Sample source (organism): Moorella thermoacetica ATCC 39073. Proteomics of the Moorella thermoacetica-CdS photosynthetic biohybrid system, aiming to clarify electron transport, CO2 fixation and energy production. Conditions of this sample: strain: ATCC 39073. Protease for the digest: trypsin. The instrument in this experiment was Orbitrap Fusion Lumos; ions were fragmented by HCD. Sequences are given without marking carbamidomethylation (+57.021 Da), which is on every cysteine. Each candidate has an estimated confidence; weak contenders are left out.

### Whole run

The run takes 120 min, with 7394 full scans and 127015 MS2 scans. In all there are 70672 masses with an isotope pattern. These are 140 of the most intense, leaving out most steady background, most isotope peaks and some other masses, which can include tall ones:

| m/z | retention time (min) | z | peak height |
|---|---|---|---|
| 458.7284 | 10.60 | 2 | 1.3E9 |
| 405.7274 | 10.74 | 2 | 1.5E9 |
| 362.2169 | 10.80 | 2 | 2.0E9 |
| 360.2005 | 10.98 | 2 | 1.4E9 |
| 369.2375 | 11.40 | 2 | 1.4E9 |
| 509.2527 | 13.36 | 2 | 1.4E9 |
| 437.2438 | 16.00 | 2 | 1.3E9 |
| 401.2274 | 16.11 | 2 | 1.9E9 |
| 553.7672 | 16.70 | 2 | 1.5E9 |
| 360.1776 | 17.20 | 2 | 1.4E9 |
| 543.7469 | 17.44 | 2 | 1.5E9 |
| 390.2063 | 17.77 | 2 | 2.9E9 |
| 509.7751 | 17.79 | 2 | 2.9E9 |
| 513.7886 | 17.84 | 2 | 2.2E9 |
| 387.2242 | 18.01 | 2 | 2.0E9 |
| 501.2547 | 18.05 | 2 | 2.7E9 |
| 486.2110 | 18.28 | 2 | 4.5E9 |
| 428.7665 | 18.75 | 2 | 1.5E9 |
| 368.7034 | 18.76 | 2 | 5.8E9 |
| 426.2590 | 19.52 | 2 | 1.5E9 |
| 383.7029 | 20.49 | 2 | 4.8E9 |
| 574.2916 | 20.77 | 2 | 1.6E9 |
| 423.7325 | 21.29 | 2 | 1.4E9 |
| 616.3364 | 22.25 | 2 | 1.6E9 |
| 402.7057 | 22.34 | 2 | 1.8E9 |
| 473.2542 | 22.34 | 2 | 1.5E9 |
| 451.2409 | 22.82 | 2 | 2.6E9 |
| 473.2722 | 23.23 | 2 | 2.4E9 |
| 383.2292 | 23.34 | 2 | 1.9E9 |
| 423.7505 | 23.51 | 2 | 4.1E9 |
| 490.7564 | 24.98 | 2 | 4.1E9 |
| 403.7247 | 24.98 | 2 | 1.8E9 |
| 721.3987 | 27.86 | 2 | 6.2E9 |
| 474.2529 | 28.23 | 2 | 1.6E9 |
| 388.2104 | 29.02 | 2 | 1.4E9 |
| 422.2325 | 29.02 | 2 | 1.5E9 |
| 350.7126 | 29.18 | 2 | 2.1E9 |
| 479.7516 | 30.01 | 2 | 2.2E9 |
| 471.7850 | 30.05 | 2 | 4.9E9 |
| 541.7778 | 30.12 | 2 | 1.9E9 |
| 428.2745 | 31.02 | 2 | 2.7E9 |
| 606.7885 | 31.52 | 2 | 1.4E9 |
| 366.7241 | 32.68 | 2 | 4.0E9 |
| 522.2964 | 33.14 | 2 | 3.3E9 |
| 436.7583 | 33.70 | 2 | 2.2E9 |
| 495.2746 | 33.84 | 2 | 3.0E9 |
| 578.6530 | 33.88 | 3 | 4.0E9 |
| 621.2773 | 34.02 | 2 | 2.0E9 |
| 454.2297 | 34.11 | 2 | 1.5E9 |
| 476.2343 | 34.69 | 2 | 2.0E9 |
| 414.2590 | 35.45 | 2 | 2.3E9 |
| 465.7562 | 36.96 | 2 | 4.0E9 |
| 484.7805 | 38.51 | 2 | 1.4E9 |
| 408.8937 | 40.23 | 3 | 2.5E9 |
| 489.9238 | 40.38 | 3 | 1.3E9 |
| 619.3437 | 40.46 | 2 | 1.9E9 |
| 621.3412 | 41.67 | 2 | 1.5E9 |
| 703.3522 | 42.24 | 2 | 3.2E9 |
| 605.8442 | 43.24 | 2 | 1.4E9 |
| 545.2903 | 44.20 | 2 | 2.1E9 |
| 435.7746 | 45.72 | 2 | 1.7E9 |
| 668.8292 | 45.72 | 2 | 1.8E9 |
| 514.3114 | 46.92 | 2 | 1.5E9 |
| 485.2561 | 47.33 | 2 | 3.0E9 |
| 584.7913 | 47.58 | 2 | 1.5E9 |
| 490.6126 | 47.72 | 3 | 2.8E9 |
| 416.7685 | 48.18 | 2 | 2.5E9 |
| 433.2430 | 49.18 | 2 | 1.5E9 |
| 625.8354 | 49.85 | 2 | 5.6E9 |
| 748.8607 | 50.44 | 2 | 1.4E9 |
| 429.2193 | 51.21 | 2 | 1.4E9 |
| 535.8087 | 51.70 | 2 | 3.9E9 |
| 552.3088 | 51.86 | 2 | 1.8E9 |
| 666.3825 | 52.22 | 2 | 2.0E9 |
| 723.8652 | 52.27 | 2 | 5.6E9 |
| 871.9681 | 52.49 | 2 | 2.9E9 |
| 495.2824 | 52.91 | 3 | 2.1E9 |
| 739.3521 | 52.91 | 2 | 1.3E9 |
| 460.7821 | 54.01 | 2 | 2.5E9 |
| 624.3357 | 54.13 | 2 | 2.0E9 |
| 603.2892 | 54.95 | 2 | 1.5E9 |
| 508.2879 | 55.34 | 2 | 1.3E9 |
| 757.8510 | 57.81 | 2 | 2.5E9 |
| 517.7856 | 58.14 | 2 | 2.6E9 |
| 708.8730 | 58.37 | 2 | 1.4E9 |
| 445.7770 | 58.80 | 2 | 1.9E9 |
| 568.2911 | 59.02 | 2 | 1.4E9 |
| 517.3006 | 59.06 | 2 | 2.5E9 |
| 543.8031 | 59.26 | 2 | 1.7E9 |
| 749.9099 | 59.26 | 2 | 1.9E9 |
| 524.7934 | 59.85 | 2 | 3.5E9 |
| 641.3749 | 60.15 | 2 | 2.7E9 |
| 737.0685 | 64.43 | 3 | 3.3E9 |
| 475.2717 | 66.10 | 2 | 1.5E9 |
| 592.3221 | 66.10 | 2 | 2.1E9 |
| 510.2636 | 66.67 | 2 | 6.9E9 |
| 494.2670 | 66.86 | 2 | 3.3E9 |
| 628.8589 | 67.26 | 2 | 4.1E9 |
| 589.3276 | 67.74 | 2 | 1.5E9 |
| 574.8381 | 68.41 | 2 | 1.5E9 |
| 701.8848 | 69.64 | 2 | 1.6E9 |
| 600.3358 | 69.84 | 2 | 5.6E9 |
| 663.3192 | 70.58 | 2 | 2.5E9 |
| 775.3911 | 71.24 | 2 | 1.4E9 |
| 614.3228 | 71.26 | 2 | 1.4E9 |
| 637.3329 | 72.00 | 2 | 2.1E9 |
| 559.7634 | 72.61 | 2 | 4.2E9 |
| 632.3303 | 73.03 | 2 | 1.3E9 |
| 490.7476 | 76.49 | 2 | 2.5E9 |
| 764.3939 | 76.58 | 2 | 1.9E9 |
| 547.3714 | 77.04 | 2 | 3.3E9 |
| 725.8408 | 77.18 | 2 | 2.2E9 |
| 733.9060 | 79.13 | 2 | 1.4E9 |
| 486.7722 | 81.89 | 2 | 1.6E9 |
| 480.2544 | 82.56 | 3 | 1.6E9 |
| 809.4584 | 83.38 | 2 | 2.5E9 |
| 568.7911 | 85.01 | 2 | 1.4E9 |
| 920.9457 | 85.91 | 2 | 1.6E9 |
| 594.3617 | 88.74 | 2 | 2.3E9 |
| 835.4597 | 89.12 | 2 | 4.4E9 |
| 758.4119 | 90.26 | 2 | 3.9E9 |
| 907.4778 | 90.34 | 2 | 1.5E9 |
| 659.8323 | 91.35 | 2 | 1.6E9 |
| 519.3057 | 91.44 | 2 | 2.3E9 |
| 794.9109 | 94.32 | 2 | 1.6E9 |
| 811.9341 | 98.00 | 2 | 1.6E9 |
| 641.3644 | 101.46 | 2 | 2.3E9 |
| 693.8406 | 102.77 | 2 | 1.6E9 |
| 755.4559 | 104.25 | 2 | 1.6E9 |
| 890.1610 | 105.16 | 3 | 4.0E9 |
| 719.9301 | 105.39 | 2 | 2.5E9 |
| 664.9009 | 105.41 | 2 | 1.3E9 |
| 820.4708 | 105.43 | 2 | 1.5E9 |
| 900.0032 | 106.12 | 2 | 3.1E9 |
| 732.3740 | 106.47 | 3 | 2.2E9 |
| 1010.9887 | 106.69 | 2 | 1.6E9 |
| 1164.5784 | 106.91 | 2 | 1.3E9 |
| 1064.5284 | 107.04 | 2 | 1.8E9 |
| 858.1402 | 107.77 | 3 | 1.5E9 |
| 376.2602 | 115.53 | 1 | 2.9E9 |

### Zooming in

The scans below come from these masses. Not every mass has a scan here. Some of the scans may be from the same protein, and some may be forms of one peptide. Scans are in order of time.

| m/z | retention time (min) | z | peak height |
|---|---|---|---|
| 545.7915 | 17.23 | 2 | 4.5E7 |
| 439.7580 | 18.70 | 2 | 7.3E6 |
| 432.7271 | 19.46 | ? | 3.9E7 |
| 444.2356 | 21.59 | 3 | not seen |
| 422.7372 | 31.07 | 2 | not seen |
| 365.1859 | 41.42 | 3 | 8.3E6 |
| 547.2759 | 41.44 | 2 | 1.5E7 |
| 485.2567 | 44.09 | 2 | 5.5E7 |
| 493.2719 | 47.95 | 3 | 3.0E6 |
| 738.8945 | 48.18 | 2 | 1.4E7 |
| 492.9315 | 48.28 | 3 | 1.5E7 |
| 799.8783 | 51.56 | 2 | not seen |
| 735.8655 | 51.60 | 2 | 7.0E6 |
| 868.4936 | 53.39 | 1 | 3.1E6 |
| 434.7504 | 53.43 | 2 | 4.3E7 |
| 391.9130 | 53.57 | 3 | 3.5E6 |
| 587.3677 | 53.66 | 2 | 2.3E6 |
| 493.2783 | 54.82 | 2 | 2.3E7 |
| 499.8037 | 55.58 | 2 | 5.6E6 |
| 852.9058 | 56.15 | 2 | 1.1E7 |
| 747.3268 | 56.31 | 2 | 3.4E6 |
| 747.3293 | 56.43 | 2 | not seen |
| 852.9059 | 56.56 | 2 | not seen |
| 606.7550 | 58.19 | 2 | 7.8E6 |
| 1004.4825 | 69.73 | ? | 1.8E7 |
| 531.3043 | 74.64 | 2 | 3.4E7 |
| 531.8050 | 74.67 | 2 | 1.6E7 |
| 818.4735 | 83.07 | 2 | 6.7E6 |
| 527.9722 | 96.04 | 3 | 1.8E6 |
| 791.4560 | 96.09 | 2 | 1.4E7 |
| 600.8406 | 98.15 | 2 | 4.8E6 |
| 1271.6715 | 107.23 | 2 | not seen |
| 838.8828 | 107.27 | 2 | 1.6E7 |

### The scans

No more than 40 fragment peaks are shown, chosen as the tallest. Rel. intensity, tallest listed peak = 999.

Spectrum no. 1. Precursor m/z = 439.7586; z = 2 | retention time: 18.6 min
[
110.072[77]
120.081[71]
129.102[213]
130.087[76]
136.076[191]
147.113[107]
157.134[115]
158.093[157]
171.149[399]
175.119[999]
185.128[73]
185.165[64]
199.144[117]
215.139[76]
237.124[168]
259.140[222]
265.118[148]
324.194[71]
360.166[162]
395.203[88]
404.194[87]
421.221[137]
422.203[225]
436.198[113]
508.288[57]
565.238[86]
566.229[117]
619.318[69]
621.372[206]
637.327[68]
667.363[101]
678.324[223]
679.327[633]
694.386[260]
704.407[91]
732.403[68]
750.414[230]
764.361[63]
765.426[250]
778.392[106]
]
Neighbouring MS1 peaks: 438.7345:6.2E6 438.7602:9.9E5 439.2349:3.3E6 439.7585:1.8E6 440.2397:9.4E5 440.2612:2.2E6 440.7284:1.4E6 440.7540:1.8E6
Interpretation: KELGYLR
Match confidence: 99%
Protein: Pseudouridylate synthase (Moth_1745, Q2RHP3)
Assigned peaks: [(136.08, "Y immonium"), (158.09, "y1-17"), (175.12, "y1"), (508.29, "y4"), (621.37, "y5"), (732.40, "y6-18"), (750.41, "y6")]

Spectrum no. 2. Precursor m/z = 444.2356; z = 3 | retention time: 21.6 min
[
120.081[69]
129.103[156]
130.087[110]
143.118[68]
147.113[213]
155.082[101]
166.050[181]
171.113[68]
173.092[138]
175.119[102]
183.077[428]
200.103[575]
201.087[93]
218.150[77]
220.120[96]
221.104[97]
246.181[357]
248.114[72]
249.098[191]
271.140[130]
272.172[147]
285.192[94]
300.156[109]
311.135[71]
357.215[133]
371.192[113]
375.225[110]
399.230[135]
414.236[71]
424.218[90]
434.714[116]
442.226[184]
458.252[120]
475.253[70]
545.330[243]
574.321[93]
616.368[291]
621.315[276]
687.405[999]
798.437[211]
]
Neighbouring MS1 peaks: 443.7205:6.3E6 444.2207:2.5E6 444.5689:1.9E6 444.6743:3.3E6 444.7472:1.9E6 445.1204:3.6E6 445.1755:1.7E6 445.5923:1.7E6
Interpretation: HAHTFQYVTVK
Match confidence: 60%
Competing matches: anything else (40%)
Protein: Pseudouridylate synthase (Moth_1745, Q2RHP3), if the peptide is right
Assigned peaks: [(120.08, "F immonium"), (129.10, "y1-18"), (130.09, "y1-17"), (147.11, "y1"), (246.18, "y2")]

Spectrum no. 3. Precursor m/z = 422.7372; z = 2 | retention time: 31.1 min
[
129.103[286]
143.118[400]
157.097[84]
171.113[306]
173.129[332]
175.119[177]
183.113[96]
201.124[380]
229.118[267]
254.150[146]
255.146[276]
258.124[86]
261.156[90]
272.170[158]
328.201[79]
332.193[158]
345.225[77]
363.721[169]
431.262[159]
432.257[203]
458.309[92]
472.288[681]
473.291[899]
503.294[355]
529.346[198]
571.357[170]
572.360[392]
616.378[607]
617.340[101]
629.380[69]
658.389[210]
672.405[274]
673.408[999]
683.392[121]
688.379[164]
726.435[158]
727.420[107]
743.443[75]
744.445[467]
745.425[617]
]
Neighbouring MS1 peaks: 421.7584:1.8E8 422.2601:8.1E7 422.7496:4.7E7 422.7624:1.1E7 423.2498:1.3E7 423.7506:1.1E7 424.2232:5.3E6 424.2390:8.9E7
Interpretation: GVAWVAGGK
Match confidence: 90%
Protein: Dissimilatory sulfite reductase alpha subunit (Moth_1630, Q2RI07)
Assigned peaks: [(129.10, "a2"), (157.10, "b2"), (261.16, "y3"), (332.19, "y4"), (431.26, "y5"), (617.34, "y6"), (688.38, "y7")]
Likely co-fragmented peptide: VATVSLPR [z=2] - b2 171.11, y1 175.12, y2 272.17, y4 472.29, y5 571.36, y6 672.41, y7 743.44

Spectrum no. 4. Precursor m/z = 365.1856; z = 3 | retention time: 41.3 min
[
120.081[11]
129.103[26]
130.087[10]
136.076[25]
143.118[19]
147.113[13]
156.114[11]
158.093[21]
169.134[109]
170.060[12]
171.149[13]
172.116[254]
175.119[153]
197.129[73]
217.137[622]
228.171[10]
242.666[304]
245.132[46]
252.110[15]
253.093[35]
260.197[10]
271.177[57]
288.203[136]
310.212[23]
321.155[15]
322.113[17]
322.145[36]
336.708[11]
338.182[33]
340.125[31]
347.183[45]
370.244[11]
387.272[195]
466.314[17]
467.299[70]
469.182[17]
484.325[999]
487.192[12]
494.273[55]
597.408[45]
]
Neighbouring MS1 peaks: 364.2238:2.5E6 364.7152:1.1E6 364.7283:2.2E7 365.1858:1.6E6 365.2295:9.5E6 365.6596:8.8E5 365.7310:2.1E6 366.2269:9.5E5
Interpretation: DHSFIGVYR
Match confidence: 90%
Protein: Dissimilatory sulfite reductase alpha subunit (Moth_1630, Q2RI07)
Assigned peaks: [(120.08, "F immonium"), (136.08, "Y immonium"), (158.09, "y1-17"), (175.12, "y1"), (253.09, "b2"), (321.16, "y2-17"), (322.11, "b3-18"), (338.18, "y2"), (340.13, "b3"), (469.18, "b4-18"), (487.19, "b4"), (494.27, "y4")]

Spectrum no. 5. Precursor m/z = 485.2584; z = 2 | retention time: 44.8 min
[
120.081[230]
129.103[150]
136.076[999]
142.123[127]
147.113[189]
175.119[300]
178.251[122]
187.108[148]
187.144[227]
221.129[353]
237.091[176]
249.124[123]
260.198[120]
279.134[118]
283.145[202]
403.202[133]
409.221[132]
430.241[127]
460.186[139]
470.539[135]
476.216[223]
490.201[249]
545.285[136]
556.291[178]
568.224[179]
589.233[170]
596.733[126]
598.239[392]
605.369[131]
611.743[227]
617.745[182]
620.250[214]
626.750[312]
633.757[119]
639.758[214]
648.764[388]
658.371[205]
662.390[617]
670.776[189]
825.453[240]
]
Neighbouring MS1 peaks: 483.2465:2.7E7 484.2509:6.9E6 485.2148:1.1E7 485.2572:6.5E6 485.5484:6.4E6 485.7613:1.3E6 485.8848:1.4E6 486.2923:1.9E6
Interpretation: GSYGTMLIK
Match confidence: 99%
Protein: Pseudouridylate synthase (Moth_1745, Q2RHP3)
Assigned peaks: [(129.10, "y1-18"), (136.08, "Y immonium"), (147.11, "y1"), (260.20, "y2"), (403.20, "GTML internal"), (605.37, "y5"), (662.39, "y6"), (825.45, "y7")]

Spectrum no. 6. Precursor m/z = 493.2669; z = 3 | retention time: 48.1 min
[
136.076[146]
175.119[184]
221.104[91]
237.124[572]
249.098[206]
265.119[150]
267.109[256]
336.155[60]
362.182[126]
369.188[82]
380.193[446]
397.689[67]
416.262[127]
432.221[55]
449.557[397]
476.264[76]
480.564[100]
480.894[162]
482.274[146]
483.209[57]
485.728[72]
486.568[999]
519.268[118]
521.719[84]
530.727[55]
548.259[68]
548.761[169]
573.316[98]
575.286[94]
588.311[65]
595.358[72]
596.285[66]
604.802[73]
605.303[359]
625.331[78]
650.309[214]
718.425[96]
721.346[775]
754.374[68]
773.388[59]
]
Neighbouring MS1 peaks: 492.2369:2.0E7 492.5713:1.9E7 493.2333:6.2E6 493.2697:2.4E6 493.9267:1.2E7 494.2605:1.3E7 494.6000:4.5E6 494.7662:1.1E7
Interpretation: RPDIIQESSYLR with an M+1 precursor
Match confidence: 85%
Competing matches: anything else (15%)
Protein: Dissimilatory sulfite reductase alpha subunit (Moth_1630, Q2RI07)
Assigned peaks: [(136.08, "Y immonium"), (175.12, "y1"), (369.19, "b3"), (482.27, "b4"), (595.36, "b5"), (625.33, "y5"), (754.37, "y6")]

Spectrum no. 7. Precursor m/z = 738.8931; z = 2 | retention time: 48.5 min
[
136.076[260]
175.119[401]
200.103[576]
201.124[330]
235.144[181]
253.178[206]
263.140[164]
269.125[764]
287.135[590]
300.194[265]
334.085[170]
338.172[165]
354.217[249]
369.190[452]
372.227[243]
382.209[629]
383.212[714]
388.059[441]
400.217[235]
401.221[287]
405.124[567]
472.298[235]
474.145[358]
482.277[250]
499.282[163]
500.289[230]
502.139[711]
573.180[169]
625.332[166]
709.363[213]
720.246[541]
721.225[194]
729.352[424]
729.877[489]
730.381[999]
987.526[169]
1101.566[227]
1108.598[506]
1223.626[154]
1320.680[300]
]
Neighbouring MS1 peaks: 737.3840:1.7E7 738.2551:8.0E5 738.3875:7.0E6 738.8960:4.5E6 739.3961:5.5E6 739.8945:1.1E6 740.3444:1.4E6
Interpretation: RPDIIQESSYLR
Match confidence: 99%
Protein: Dissimilatory sulfite reductase alpha subunit (Moth_1630, Q2RI07)
Assigned peaks: [(136.08, "Y immonium"), (175.12, "y1"), (369.19, "b3"), (482.28, "b4"), (625.33, "y5"), (730.38, "parent-17^2+"), (1108.60, "y9"), (1223.63, "y10"), (1320.68, "y11")]

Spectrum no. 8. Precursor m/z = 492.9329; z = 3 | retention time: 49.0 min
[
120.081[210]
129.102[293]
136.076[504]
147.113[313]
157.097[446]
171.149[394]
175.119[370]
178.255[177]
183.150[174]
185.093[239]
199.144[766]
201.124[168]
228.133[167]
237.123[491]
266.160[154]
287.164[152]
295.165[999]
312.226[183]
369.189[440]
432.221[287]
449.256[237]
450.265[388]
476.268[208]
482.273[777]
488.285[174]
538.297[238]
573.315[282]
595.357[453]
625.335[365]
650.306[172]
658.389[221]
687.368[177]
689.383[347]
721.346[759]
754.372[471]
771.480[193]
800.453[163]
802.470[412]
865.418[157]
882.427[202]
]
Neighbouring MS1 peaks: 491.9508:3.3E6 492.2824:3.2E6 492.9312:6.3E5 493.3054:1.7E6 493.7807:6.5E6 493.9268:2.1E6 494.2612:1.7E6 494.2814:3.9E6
The same neutral mass as scan 7, in a different charge state. Recurring here: that scan's b3, b4, y1 and y5.
Interpretation: RPDIIQESSYLR
Match confidence: 99%
Protein: Dissimilatory sulfite reductase alpha subunit (Moth_1630, Q2RI07)
Assigned peaks: [(136.08, "Y immonium"), (175.12, "y1"), (369.19, "b3"), (482.27, "b4"), (538.30, "y4"), (595.36, "b5"), (625.34, "y5"), (754.37, "y6"), (882.43, "y7")]

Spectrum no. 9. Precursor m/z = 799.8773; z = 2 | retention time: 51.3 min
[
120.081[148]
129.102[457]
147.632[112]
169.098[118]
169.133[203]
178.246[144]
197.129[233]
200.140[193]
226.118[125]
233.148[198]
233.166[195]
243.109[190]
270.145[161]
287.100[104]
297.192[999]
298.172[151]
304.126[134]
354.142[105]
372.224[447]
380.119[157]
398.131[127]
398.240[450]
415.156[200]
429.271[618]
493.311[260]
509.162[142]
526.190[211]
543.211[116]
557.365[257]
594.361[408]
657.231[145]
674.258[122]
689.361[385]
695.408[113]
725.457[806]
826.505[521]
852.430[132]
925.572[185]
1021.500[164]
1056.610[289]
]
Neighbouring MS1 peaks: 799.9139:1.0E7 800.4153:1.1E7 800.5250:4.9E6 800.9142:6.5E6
Interpretation: FIDDQQYPGYPQK
Match confidence: 90%
Protein: Dissimilatory sulfite reductase alpha subunit (Moth_1630, Q2RI07)
Assigned peaks: [(120.08, "F immonium"), (129.10, "y1-18"), (233.17, "a2"), (372.22, "y3"), (689.36, "y6"), (852.43, "y7")]

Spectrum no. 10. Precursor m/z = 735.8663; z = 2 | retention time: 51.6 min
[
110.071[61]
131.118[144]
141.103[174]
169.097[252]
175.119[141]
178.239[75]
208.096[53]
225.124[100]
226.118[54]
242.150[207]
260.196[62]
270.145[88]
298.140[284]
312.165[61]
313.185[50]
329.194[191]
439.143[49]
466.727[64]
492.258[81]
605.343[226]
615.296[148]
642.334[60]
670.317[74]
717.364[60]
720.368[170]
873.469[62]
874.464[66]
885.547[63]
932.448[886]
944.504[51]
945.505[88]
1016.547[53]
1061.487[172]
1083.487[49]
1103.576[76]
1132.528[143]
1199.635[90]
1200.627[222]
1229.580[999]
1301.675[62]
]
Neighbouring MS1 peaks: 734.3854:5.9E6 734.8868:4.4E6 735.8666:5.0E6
Interpretation: IQPAEPDDLYPGR
Match confidence: 65%
Competing matches: LQPAEPDDLYPGR (35%)
Mass alone cannot separate the I and L versions.
Protein: Pseudouridylate synthase (Moth_1745, Q2RHP3)
Assigned peaks (top candidate): [(141.10, "PA-28 internal"), (169.10, "PA internal"), (175.12, "y1"), (225.12, "b2-17"), (226.12, "QP internal"), (242.15, "b2"), (298.14, "PAE internal"), (312.17, "y3-17"), (329.19, "y3"), (466.73, "y8^2+"), (492.26, "y4"), (605.34, "y5"), (615.30, "y11^2+"), (670.32, "y12-18^2+"), (720.37, "y6"), (932.45, "y8"), (1061.49, "y9"), (1132.53, "y10"), (1229.58, "y11")]

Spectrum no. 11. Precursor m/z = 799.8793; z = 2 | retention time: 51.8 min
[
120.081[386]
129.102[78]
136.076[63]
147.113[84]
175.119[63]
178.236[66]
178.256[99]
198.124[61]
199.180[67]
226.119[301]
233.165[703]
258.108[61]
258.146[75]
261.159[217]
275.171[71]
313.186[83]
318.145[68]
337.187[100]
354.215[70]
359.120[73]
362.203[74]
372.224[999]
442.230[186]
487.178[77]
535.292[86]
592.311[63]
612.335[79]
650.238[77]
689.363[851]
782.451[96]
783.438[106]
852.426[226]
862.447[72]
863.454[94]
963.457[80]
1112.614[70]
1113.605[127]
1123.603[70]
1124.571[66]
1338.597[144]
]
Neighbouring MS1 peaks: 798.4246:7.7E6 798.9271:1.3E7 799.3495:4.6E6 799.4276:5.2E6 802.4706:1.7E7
Same precursor as scan 9. Shared peaks include scan 9's y3, y6 and y7.
Interpretation: FIDDQQYPGYPQK
Match confidence: 99%
Protein: Dissimilatory sulfite reductase alpha subunit (Moth_1630, Q2RI07)
Assigned peaks: [(120.08, "F immonium"), (129.10, "y1-18"), (136.08, "Y immonium"), (147.11, "y1"), (198.12, "PQ-28 internal"), (226.12, "PQ internal"), (233.17, "a2"), (258.15, "y2-17"), (261.16, "b2"), (275.17, "y2"), (318.15, "YPG internal"), (354.22, "y3-18"), (359.12, "DDQ internal"), (372.22, "y3"), (487.18, "DDQQ internal"), (535.29, "y4"), (592.31, "y5"), (689.36, "y6"), (852.43, "y7"), (963.46, "y8-17"), (1338.60, "y11")]

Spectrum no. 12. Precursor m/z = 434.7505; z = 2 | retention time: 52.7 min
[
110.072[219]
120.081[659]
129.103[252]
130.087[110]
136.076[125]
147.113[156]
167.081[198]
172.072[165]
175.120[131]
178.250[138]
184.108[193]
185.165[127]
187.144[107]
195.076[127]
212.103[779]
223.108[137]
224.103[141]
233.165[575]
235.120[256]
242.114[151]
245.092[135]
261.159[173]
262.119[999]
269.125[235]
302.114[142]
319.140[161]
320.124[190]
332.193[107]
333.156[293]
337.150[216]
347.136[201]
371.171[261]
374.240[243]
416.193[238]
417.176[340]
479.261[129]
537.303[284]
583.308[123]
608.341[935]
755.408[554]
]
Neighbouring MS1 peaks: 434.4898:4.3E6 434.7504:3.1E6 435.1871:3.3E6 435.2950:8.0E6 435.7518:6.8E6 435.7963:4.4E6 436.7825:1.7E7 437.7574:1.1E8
Interpretation: LFAYGGLK
Match confidence: 99%
Protein: Pseudouridylate synthase (Moth_1745, Q2RHP3)
Assigned peaks: [(120.08, "F immonium"), (129.10, "y1-18"), (130.09, "y1-17"), (136.08, "Y immonium"), (147.11, "y1"), (233.17, "a2"), (261.16, "b2"), (332.19, "b3"), (374.24, "y4"), (537.30, "y5"), (608.34, "y6"), (755.41, "y7")]

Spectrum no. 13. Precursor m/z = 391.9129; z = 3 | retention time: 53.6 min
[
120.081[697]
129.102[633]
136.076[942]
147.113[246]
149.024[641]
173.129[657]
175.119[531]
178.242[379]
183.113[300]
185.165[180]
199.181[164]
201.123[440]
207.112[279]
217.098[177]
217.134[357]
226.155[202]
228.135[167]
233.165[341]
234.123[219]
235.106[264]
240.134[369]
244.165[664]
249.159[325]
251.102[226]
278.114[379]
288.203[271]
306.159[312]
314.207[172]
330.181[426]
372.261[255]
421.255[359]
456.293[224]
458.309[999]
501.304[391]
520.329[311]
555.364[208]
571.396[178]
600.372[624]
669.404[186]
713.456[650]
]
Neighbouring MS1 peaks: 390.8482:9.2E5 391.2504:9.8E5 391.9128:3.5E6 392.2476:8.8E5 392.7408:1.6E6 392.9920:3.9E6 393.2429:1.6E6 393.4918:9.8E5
Interpretation: IFSLLVEKPK
Match confidence: 98%
Protein: Pseudouridylate synthase (Moth_1745, Q2RHP3)
Assigned peaks: [(120.08, "F immonium"), (129.10, "y1-18"), (147.11, "y1"), (226.16, "y2-18"), (233.17, "a2"), (244.17, "y2"), (314.21, "SLL internal"), (330.18, "b3-18"), (372.26, "y3"), (501.30, "y4"), (600.37, "y5"), (713.46, "y6")]

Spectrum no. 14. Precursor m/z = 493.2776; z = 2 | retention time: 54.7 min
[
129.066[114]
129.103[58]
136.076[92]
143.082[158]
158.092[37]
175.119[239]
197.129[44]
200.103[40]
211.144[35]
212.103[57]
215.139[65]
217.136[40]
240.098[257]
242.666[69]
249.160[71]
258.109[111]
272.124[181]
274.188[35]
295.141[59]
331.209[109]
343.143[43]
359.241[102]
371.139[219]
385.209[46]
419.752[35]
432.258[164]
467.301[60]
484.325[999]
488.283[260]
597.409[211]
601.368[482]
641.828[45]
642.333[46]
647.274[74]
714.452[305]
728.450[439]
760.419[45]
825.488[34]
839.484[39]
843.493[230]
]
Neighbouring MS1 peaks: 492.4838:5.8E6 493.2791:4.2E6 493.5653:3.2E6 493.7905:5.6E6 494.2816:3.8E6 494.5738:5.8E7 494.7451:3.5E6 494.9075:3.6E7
Interpretation: EQMLPLVR
Match confidence: 99%
Protein: Dissimilatory sulfite reductase alpha subunit (Moth_1630, Q2RI07)
Assigned peaks: [(158.09, "y1-17"), (175.12, "y1"), (211.14, "LP internal"), (240.10, "b2-18"), (242.67, "y4^2+"), (258.11, "b2"), (274.19, "y2"), (371.14, "b3-18"), (467.30, "y4-17"), (484.33, "y4"), (597.41, "y5"), (728.45, "y6"), (839.48, "y7-17")]

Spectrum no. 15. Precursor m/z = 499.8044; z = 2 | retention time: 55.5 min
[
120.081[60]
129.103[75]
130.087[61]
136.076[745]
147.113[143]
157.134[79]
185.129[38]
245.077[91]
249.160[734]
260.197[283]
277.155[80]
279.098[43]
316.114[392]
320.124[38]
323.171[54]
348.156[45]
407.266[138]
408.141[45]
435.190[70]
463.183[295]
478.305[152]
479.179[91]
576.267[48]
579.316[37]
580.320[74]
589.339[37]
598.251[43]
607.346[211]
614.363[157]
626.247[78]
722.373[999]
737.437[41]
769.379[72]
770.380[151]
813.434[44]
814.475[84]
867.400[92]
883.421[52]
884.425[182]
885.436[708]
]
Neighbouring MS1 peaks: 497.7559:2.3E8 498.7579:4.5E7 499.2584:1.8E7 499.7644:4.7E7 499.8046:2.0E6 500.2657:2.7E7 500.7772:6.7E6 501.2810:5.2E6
Interpretation: ALSLPLAASR
Match confidence: 60%
Competing matches: anything else (40%)
Protein: Pseudouridylate synthase (Moth_1745, Q2RHP3), if the peptide is right
Assigned peaks: [(157.13, "a2"), (185.13, "b2"), (614.36, "y6"), (814.48, "y8")]
Likely co-fragmented peptide: LYDEAFIK [z=2] - y1 147.11, y2 260.20, b2 277.16, y3 407.27, y4 478.31, y5 607.35, y6 722.37, y7 885.44

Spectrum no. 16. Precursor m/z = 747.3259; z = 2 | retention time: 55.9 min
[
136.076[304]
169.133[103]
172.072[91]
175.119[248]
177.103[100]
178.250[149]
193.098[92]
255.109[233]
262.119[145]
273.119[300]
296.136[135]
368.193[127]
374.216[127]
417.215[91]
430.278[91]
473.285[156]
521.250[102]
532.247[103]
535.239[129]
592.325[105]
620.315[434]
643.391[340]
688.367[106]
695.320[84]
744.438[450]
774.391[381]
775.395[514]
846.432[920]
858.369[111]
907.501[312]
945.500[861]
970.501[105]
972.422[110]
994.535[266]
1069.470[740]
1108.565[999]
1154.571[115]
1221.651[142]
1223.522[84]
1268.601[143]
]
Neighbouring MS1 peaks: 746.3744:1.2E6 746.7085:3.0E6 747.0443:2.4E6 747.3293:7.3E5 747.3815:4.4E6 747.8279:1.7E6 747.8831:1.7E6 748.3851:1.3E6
Interpretation: GFGYPNYYDNQR
Match confidence: 99%
Protein: Pseudouridylate synthase (Moth_1745, Q2RHP3)
Assigned peaks: [(136.08, "Y immonium"), (175.12, "y1"), (177.10, "a2"), (262.12, "b3"), (532.25, "y4"), (535.24, "y8^2+"), (858.37, "y6"), (972.42, "y7"), (1069.47, "y8")]
Likely co-fragmented peptide: GTHPQVPGPVNCSYTGLVAGAR [z=3] - b3 296.14, y4 374.22, y5 473.29, b5 521.25, b6 620.32, y7 643.39, y8 744.44, b8 774.39, y9 907.50, y10 994.54, y12 1268.60

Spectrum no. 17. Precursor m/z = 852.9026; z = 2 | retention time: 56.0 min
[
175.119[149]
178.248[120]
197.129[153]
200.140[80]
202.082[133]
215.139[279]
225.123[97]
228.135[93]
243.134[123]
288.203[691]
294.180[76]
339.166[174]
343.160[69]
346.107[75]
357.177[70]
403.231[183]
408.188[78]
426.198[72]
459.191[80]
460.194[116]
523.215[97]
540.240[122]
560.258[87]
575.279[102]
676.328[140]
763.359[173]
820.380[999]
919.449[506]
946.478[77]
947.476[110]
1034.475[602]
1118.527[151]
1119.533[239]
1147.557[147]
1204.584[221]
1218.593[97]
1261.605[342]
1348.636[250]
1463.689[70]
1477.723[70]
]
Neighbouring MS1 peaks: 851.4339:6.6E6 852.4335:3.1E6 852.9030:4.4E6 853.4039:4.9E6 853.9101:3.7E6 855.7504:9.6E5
Interpretation: ELNSGGLDVGSTGDDLR
Match confidence: 99%
Protein: Dissimilatory sulfite reductase alpha subunit (Moth_1630, Q2RI07)
Assigned peaks: [(175.12, "y1"), (200.14, "LN-28 internal"), (202.08, "NS internal"), (215.14, "a2"), (225.12, "b2-18"), (228.14, "LN internal"), (243.13, "b2"), (288.20, "y2"), (339.17, "b3-18"), (343.16, "GGLD internal"), (357.18, "b3"), (403.23, "y3"), (426.20, "b4-18"), (540.24, "b6-18"), (575.28, "y5"), (676.33, "y6"), (763.36, "y7"), (820.38, "y8"), (919.45, "y9"), (1034.48, "y10"), (1147.56, "y11"), (1204.58, "y12"), (1261.61, "y13"), (1348.64, "y14")]

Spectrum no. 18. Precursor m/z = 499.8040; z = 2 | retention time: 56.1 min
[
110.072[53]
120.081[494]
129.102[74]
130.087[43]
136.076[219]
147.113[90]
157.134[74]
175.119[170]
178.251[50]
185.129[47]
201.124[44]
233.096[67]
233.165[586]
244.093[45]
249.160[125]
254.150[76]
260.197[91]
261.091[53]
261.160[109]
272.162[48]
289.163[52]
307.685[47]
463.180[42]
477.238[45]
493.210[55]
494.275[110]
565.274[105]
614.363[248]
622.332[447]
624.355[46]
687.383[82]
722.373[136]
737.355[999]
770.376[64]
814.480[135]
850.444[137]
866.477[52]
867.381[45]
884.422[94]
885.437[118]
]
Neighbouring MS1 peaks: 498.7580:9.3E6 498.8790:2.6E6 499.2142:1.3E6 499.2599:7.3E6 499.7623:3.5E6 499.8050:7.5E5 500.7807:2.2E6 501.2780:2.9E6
Interpretation: ALSLPLAASR
Match confidence: 90%
Protein: Pseudouridylate synthase (Moth_1745, Q2RHP3)
Assigned peaks: [(157.13, "a2"), (175.12, "y1"), (185.13, "b2"), (254.15, "b3-18"), (272.16, "b3"), (307.69, "y6^2+"), (614.36, "y6"), (814.48, "y8")]

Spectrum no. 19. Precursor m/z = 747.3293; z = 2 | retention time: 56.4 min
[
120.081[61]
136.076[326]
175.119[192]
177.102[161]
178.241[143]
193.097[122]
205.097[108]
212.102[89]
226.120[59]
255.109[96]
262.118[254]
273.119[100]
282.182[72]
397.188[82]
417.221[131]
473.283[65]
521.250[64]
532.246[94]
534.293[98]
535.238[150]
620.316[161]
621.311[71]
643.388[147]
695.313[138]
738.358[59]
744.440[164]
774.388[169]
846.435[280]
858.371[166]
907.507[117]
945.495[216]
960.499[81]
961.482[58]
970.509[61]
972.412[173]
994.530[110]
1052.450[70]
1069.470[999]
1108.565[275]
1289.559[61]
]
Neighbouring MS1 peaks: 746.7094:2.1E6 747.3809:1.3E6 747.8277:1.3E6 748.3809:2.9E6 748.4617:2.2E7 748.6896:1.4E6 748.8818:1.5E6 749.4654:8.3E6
Same precursor as scan 16 and at about the same time. The peaks in common include scan 16's b3, y1, y4, y6, y7, y8 and y8^2+.
Interpretation: GFGYPNYYDNQR
Match confidence: 99%
Protein: Pseudouridylate synthase (Moth_1745, Q2RHP3)
Assigned peaks: [(120.08, "F immonium"), (136.08, "Y immonium"), (175.12, "y1"), (177.10, "a2"), (205.10, "b2"), (212.10, "PN internal"), (262.12, "b3"), (417.22, "y3"), (532.25, "y4"), (535.24, "y8^2+"), (695.31, "y5"), (858.37, "y6"), (972.41, "y7"), (1052.45, "y8-17"), (1069.47, "y8"), (1289.56, "y10")]
Likely co-fragmented peptide: GTHPQVPGPVNCSYTGLVAGAR [z=3] - y5 473.28, b5 521.25, b6 620.32, y7 643.39, y8 744.44, b8 774.39, b10 970.51, y10 994.53

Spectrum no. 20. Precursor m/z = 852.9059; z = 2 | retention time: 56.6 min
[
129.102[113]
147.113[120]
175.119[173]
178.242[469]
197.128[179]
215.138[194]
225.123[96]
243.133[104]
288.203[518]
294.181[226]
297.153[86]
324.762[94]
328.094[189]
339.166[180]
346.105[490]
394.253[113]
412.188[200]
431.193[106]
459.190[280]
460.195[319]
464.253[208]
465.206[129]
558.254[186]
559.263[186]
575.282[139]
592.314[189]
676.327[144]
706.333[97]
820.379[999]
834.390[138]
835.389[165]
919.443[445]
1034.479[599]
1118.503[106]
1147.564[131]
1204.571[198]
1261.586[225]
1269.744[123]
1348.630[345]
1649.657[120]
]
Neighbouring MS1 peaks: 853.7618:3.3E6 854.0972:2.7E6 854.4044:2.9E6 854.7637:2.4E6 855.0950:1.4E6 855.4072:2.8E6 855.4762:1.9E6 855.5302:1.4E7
The same precursor as scan 17. Recurring here: scan 17's y6, y8, y9, y10, y11, y12, y13 and y14.
Interpretation: ELNSGGLDVGSTGDDLR
Match confidence: 99%
Protein: Dissimilatory sulfite reductase alpha subunit (Moth_1630, Q2RI07)
Assigned peaks: [(175.12, "y1"), (215.14, "a2"), (225.12, "b2-18"), (243.13, "b2"), (288.20, "y2"), (339.17, "b3-18"), (558.25, "b6"), (575.28, "y5"), (676.33, "y6"), (820.38, "y8"), (919.44, "y9"), (1034.48, "y10"), (1147.56, "y11"), (1204.57, "y12"), (1261.59, "y13"), (1348.63, "y14")]

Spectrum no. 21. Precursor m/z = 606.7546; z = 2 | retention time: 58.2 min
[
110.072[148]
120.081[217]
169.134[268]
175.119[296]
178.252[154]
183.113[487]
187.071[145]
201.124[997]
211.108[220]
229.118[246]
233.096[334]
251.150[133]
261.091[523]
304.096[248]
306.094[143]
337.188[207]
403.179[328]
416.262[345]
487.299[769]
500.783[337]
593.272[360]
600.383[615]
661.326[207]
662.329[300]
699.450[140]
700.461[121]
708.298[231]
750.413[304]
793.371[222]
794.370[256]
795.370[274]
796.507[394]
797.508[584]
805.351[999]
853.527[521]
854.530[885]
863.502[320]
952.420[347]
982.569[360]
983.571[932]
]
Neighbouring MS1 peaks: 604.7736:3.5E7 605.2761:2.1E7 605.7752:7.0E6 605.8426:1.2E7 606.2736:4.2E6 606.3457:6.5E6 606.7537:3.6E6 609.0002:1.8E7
Interpretation: MEFPDAMSER
Match confidence: 99%
Protein: Pseudouridylate synthase (Moth_1745, Q2RHP3)
Assigned peaks: [(120.08, "F immonium"), (175.12, "y1"), (233.10, "a2"), (261.09, "b2"), (403.18, "y7^2+"), (593.27, "y5"), (708.30, "y6"), (805.35, "y7"), (952.42, "y8")]
Likely co-fragmented peptide: EVEGPVIAGLAR [z=2] - b2 229.12, y4 416.26, y5 487.30, y6 600.38, y7 699.45, y8 796.51, y9 853.53, y10 982.57

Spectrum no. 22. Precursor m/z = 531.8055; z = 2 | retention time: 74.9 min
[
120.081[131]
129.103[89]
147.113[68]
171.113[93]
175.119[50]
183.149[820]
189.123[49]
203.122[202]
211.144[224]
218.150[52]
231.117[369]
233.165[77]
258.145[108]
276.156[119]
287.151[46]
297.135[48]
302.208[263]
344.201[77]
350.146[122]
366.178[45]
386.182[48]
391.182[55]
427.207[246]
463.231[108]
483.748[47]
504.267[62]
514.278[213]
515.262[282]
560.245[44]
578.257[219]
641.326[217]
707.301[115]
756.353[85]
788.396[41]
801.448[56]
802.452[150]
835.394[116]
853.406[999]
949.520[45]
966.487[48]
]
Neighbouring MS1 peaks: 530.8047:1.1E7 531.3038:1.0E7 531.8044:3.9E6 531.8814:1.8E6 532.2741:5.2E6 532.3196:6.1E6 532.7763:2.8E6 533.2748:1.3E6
Interpretation: LFAAILEER with an M+1 precursor
Match confidence: 40%
Competing matches: anything else (60%)
Protein: Pseudouridylate synthase (Moth_1745, Q2RHP3), if the peptide is right
Assigned peaks: [(120.08, "F immonium"), (175.12, "y1"), (233.17, "a2"), (801.45, "y7"), (802.45, "y7 iso1")]

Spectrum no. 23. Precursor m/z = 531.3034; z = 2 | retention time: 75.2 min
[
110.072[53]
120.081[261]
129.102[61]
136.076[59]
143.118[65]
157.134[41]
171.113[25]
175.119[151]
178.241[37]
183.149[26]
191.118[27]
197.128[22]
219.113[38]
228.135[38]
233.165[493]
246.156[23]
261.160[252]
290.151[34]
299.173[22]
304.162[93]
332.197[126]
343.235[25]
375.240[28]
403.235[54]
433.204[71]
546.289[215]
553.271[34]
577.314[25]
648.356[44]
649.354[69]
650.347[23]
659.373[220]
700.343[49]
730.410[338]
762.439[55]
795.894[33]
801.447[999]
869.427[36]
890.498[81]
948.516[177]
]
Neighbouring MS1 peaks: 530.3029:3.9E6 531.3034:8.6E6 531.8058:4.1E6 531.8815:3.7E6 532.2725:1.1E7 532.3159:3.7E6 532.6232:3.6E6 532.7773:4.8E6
Interpretation: LFAAILEER
Match confidence: 99%
Protein: Pseudouridylate synthase (Moth_1745, Q2RHP3)
Assigned peaks: [(120.08, "F immonium"), (175.12, "y1"), (191.12, "FA-28 internal"), (219.11, "FA internal"), (233.17, "a2"), (261.16, "b2"), (290.15, "FAA internal"), (304.16, "y2"), (332.20, "b3"), (375.24, "a4"), (403.24, "b4"), (433.20, "y3"), (546.29, "y4"), (659.37, "y5"), (730.41, "y6"), (801.45, "y7"), (948.52, "y8")]

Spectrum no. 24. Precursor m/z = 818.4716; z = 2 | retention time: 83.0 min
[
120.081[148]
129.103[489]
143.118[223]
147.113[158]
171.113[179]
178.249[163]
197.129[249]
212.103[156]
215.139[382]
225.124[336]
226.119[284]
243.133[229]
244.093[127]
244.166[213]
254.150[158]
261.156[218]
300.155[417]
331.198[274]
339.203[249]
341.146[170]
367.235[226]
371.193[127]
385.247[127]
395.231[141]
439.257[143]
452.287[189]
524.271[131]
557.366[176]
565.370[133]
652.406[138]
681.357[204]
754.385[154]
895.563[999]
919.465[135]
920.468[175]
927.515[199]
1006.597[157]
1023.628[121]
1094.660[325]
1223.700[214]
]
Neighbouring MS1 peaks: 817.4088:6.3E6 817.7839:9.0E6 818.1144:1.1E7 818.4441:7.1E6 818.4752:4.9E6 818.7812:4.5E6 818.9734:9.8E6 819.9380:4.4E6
Interpretation: ELGLEAQPQILLSPK
Match confidence: 99%
Protein: Dissimilatory sulfite reductase alpha subunit (Moth_1630, Q2RI07)
Assigned peaks: [(129.10, "y1-18"), (143.12, "LG-28 internal"), (147.11, "y1"), (171.11, "LG internal"), (215.14, "a2"), (225.12, "b2-18"), (226.12, "QP internal"), (243.13, "b2"), (244.17, "y2"), (300.16, "b3"), (331.20, "y3"), (339.20, "PQI internal"), (371.19, "GLEA internal"), (395.23, "b4-18"), (452.29, "PQIL internal"), (524.27, "b5-18"), (557.37, "y5"), (565.37, "PQILL internal"), (652.41, "PQILLS internal"), (895.56, "y8"), (1006.60, "y9-17"), (1023.63, "y9"), (1094.66, "y10"), (1223.70, "y11")]

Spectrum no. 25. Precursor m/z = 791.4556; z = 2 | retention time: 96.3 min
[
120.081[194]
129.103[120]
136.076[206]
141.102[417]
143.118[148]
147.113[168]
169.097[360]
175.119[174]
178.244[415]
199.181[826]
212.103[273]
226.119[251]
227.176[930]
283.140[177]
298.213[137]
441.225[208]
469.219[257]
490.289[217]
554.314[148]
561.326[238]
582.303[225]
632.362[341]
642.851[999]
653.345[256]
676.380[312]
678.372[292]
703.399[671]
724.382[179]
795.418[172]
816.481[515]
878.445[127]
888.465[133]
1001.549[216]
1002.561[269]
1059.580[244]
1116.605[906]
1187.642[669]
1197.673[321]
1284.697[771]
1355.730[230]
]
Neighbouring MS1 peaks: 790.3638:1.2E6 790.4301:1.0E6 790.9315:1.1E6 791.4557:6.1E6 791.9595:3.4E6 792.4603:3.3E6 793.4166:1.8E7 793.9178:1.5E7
Interpretation: ILAPAGGWLAAATLEK
Match confidence: 99%
Protein: Dissimilatory sulfite reductase alpha subunit (Moth_1630, Q2RI07)
Assigned peaks: [(129.10, "y1-18"), (141.10, "AP-28 internal"), (147.11, "y1"), (169.10, "AP internal"), (199.18, "a2"), (226.12, "PAG internal"), (227.18, "b2"), (283.14, "PAGG internal"), (298.21, "b3"), (469.22, "PAGGW internal"), (490.29, "y4"), (561.33, "y5"), (582.30, "PAGGWL internal"), (632.36, "y6"), (642.85, "y13^2+"), (678.37, "y14^2+"), (703.40, "y7"), (816.48, "y8"), (1002.56, "y9"), (1059.58, "y10"), (1116.61, "y11"), (1187.64, "y12"), (1284.70, "y13"), (1355.73, "y14")]

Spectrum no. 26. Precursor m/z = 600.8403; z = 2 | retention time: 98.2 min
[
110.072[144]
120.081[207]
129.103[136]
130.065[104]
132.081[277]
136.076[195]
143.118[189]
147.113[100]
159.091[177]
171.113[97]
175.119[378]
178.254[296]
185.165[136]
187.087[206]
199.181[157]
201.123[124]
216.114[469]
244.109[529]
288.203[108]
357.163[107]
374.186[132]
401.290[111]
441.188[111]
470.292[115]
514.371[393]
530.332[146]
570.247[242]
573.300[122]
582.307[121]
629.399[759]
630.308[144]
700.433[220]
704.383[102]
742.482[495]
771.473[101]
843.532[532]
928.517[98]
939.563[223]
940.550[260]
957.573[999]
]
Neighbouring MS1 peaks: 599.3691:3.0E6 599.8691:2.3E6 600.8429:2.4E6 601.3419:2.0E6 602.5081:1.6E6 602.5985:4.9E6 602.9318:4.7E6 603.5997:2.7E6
Interpretation: GWNTIDLLIR
Match confidence: 99%
Protein: Pseudouridylate synthase (Moth_1745, Q2RHP3)
Assigned peaks: [(159.09, "W immonium"), (175.12, "y1"), (216.11, "a2"), (244.11, "b2"), (288.20, "y2"), (401.29, "y3"), (441.19, "b4-18"), (514.37, "y4"), (629.40, "y5"), (742.48, "y6"), (843.53, "y7"), (939.56, "y8-18"), (940.55, "y8-17"), (957.57, "y8")]

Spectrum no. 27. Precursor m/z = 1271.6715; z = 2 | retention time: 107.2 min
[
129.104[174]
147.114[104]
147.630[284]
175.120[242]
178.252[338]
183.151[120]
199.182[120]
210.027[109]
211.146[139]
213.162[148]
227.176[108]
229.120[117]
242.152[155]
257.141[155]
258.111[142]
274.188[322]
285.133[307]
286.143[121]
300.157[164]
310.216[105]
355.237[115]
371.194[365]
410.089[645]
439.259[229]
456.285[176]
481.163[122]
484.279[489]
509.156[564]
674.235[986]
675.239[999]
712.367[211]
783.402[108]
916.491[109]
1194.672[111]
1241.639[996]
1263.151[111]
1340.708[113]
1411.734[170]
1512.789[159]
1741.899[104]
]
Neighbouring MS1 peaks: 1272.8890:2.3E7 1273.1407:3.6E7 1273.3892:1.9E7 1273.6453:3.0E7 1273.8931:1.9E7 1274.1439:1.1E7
Interpretation: ILQEFGLDLTAVPGTAGPYLFYR with an M+1 precursor
Match confidence: 90%
Protein: Pseudouridylate synthase (Moth_1745, Q2RHP3)
Assigned peaks: [(175.12, "y1"), (199.18, "a2"), (227.18, "b2"), (286.14, "GLD internal"), (355.24, "b3"), (371.19, "LQE internal"), (456.29, "a4"), (484.28, "b4"), (916.49, "b8"), (1241.64, "y11"), (1340.71, "y12"), (1411.73, "y13"), (1512.79, "y14")]

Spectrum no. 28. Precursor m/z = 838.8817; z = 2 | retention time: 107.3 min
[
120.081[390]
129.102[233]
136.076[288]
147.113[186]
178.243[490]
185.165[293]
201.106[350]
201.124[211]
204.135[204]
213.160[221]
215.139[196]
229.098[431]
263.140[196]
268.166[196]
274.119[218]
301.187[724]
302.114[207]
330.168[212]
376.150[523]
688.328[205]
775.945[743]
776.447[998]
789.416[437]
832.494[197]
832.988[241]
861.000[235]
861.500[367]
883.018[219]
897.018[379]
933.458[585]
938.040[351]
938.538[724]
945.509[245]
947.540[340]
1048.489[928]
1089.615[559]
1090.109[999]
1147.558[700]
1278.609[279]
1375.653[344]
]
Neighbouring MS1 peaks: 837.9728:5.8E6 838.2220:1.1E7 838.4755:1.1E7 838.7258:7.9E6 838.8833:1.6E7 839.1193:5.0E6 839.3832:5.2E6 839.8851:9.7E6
Interpretation: DWPMVDGEMLAAWR
Match confidence: 90%
Protein: Dissimilatory sulfite reductase alpha subunit (Moth_1630, Q2RI07)
Assigned peaks: [(274.12, "a2"), (302.11, "b2"), (688.33, "y12^2+"), (933.46, "y8"), (1048.49, "y9"), (1147.56, "y10"), (1278.61, "y11"), (1375.65, "y12")]

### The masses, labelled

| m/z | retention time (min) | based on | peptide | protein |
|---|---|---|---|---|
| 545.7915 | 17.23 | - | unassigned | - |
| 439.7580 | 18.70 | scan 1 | KELGYLR | Pseudouridylate synthase (Q2RHP3) |
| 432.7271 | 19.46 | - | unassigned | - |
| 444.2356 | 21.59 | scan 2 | HAHTFQYVTVK (uncertain) | Pseudouridylate synthase (Q2RHP3), if the peptide is right |
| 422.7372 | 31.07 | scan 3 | GVAWVAGGK | Dissimilatory sulfite reductase alpha subunit (Q2RI07) |
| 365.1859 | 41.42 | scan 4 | DHSFIGVYR | Dissimilatory sulfite reductase alpha subunit (Q2RI07) |
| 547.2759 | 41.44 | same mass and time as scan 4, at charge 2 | DHSFIGVYR | Dissimilatory sulfite reductase alpha subunit (Q2RI07) |
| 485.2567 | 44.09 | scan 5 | GSYGTMLIK | Pseudouridylate synthase (Q2RHP3) |
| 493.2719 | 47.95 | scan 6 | RPDIIQESSYLR with an M+1 precursor | Dissimilatory sulfite reductase alpha subunit (Q2RI07) |
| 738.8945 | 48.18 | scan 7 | RPDIIQESSYLR | Dissimilatory sulfite reductase alpha subunit (Q2RI07) |
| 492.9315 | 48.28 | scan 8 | RPDIIQESSYLR | Dissimilatory sulfite reductase alpha subunit (Q2RI07) |
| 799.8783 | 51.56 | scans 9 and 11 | FIDDQQYPGYPQK | Dissimilatory sulfite reductase alpha subunit (Q2RI07) |
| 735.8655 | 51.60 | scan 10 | IQPAEPDDLYPGR (I or L uncertain) | Pseudouridylate synthase (Q2RHP3) |
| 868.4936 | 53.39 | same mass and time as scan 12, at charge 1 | LFAYGGLK | Pseudouridylate synthase (Q2RHP3) |
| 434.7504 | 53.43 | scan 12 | LFAYGGLK | Pseudouridylate synthase (Q2RHP3) |
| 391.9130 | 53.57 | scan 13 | IFSLLVEKPK | Pseudouridylate synthase (Q2RHP3) |
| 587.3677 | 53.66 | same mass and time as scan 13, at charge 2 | IFSLLVEKPK | Pseudouridylate synthase (Q2RHP3) |
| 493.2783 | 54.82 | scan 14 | EQMLPLVR | Dissimilatory sulfite reductase alpha subunit (Q2RI07) |
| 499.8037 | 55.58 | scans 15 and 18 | ALSLPLAASR | Pseudouridylate synthase (Q2RHP3) |
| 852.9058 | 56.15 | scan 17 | ELNSGGLDVGSTGDDLR | Dissimilatory sulfite reductase alpha subunit (Q2RI07) |
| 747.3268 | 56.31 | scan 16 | GFGYPNYYDNQR | Pseudouridylate synthase (Q2RHP3) |
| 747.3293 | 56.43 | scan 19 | GFGYPNYYDNQR | Pseudouridylate synthase (Q2RHP3) |
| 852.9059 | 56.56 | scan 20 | ELNSGGLDVGSTGDDLR | Dissimilatory sulfite reductase alpha subunit (Q2RI07) |
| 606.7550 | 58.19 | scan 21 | MEFPDAMSER | Pseudouridylate synthase (Q2RHP3) |
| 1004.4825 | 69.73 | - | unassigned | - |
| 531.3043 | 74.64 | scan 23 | LFAAILEER | Pseudouridylate synthase (Q2RHP3) |
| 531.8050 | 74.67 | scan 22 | LFAAILEER with an M+1 precursor (only a guess) | Pseudouridylate synthase (Q2RHP3), if the peptide is right |
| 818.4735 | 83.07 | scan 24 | ELGLEAQPQILLSPK | Dissimilatory sulfite reductase alpha subunit (Q2RI07) |
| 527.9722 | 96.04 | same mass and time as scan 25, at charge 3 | ILAPAGGWLAAATLEK | Dissimilatory sulfite reductase alpha subunit (Q2RI07) |
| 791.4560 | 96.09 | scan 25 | ILAPAGGWLAAATLEK | Dissimilatory sulfite reductase alpha subunit (Q2RI07) |
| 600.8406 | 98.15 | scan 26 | GWNTIDLLIR | Pseudouridylate synthase (Q2RHP3) |
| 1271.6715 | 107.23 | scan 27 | ILQEFGLDLTAVPGTAGPYLFYR with an M+1 precursor | Pseudouridylate synthase (Q2RHP3) |
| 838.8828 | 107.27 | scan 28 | DWPMVDGEMLAAWR | Dissimilatory sulfite reductase alpha subunit (Q2RI07) |

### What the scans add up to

- Scans 1, 5, 10, 12, 13, 16, 18, 19, 21, 23, 26 and 27: 11 peptides of Pseudouridylate synthase (Moth_1745, Q2RHP3). These scans cover residues 35-44, 55-62, 133-144, 212-221, 254-276, 281-316, 349-361 and 373-381 of its 386 residues. Scans 2, 15 and 22 may belong here too.
- Scans 3, 4, 6, 7, 8, 9, 11, 14, 17, 20, 24, 25 and 28: 9 peptides of Dissimilatory sulfite reductase alpha subunit (Moth_1630, Q2RI07). These scans cover residues 35-62, 90-114, 143-155, 175-197, 249-257 and 322-336 of its 340 residues.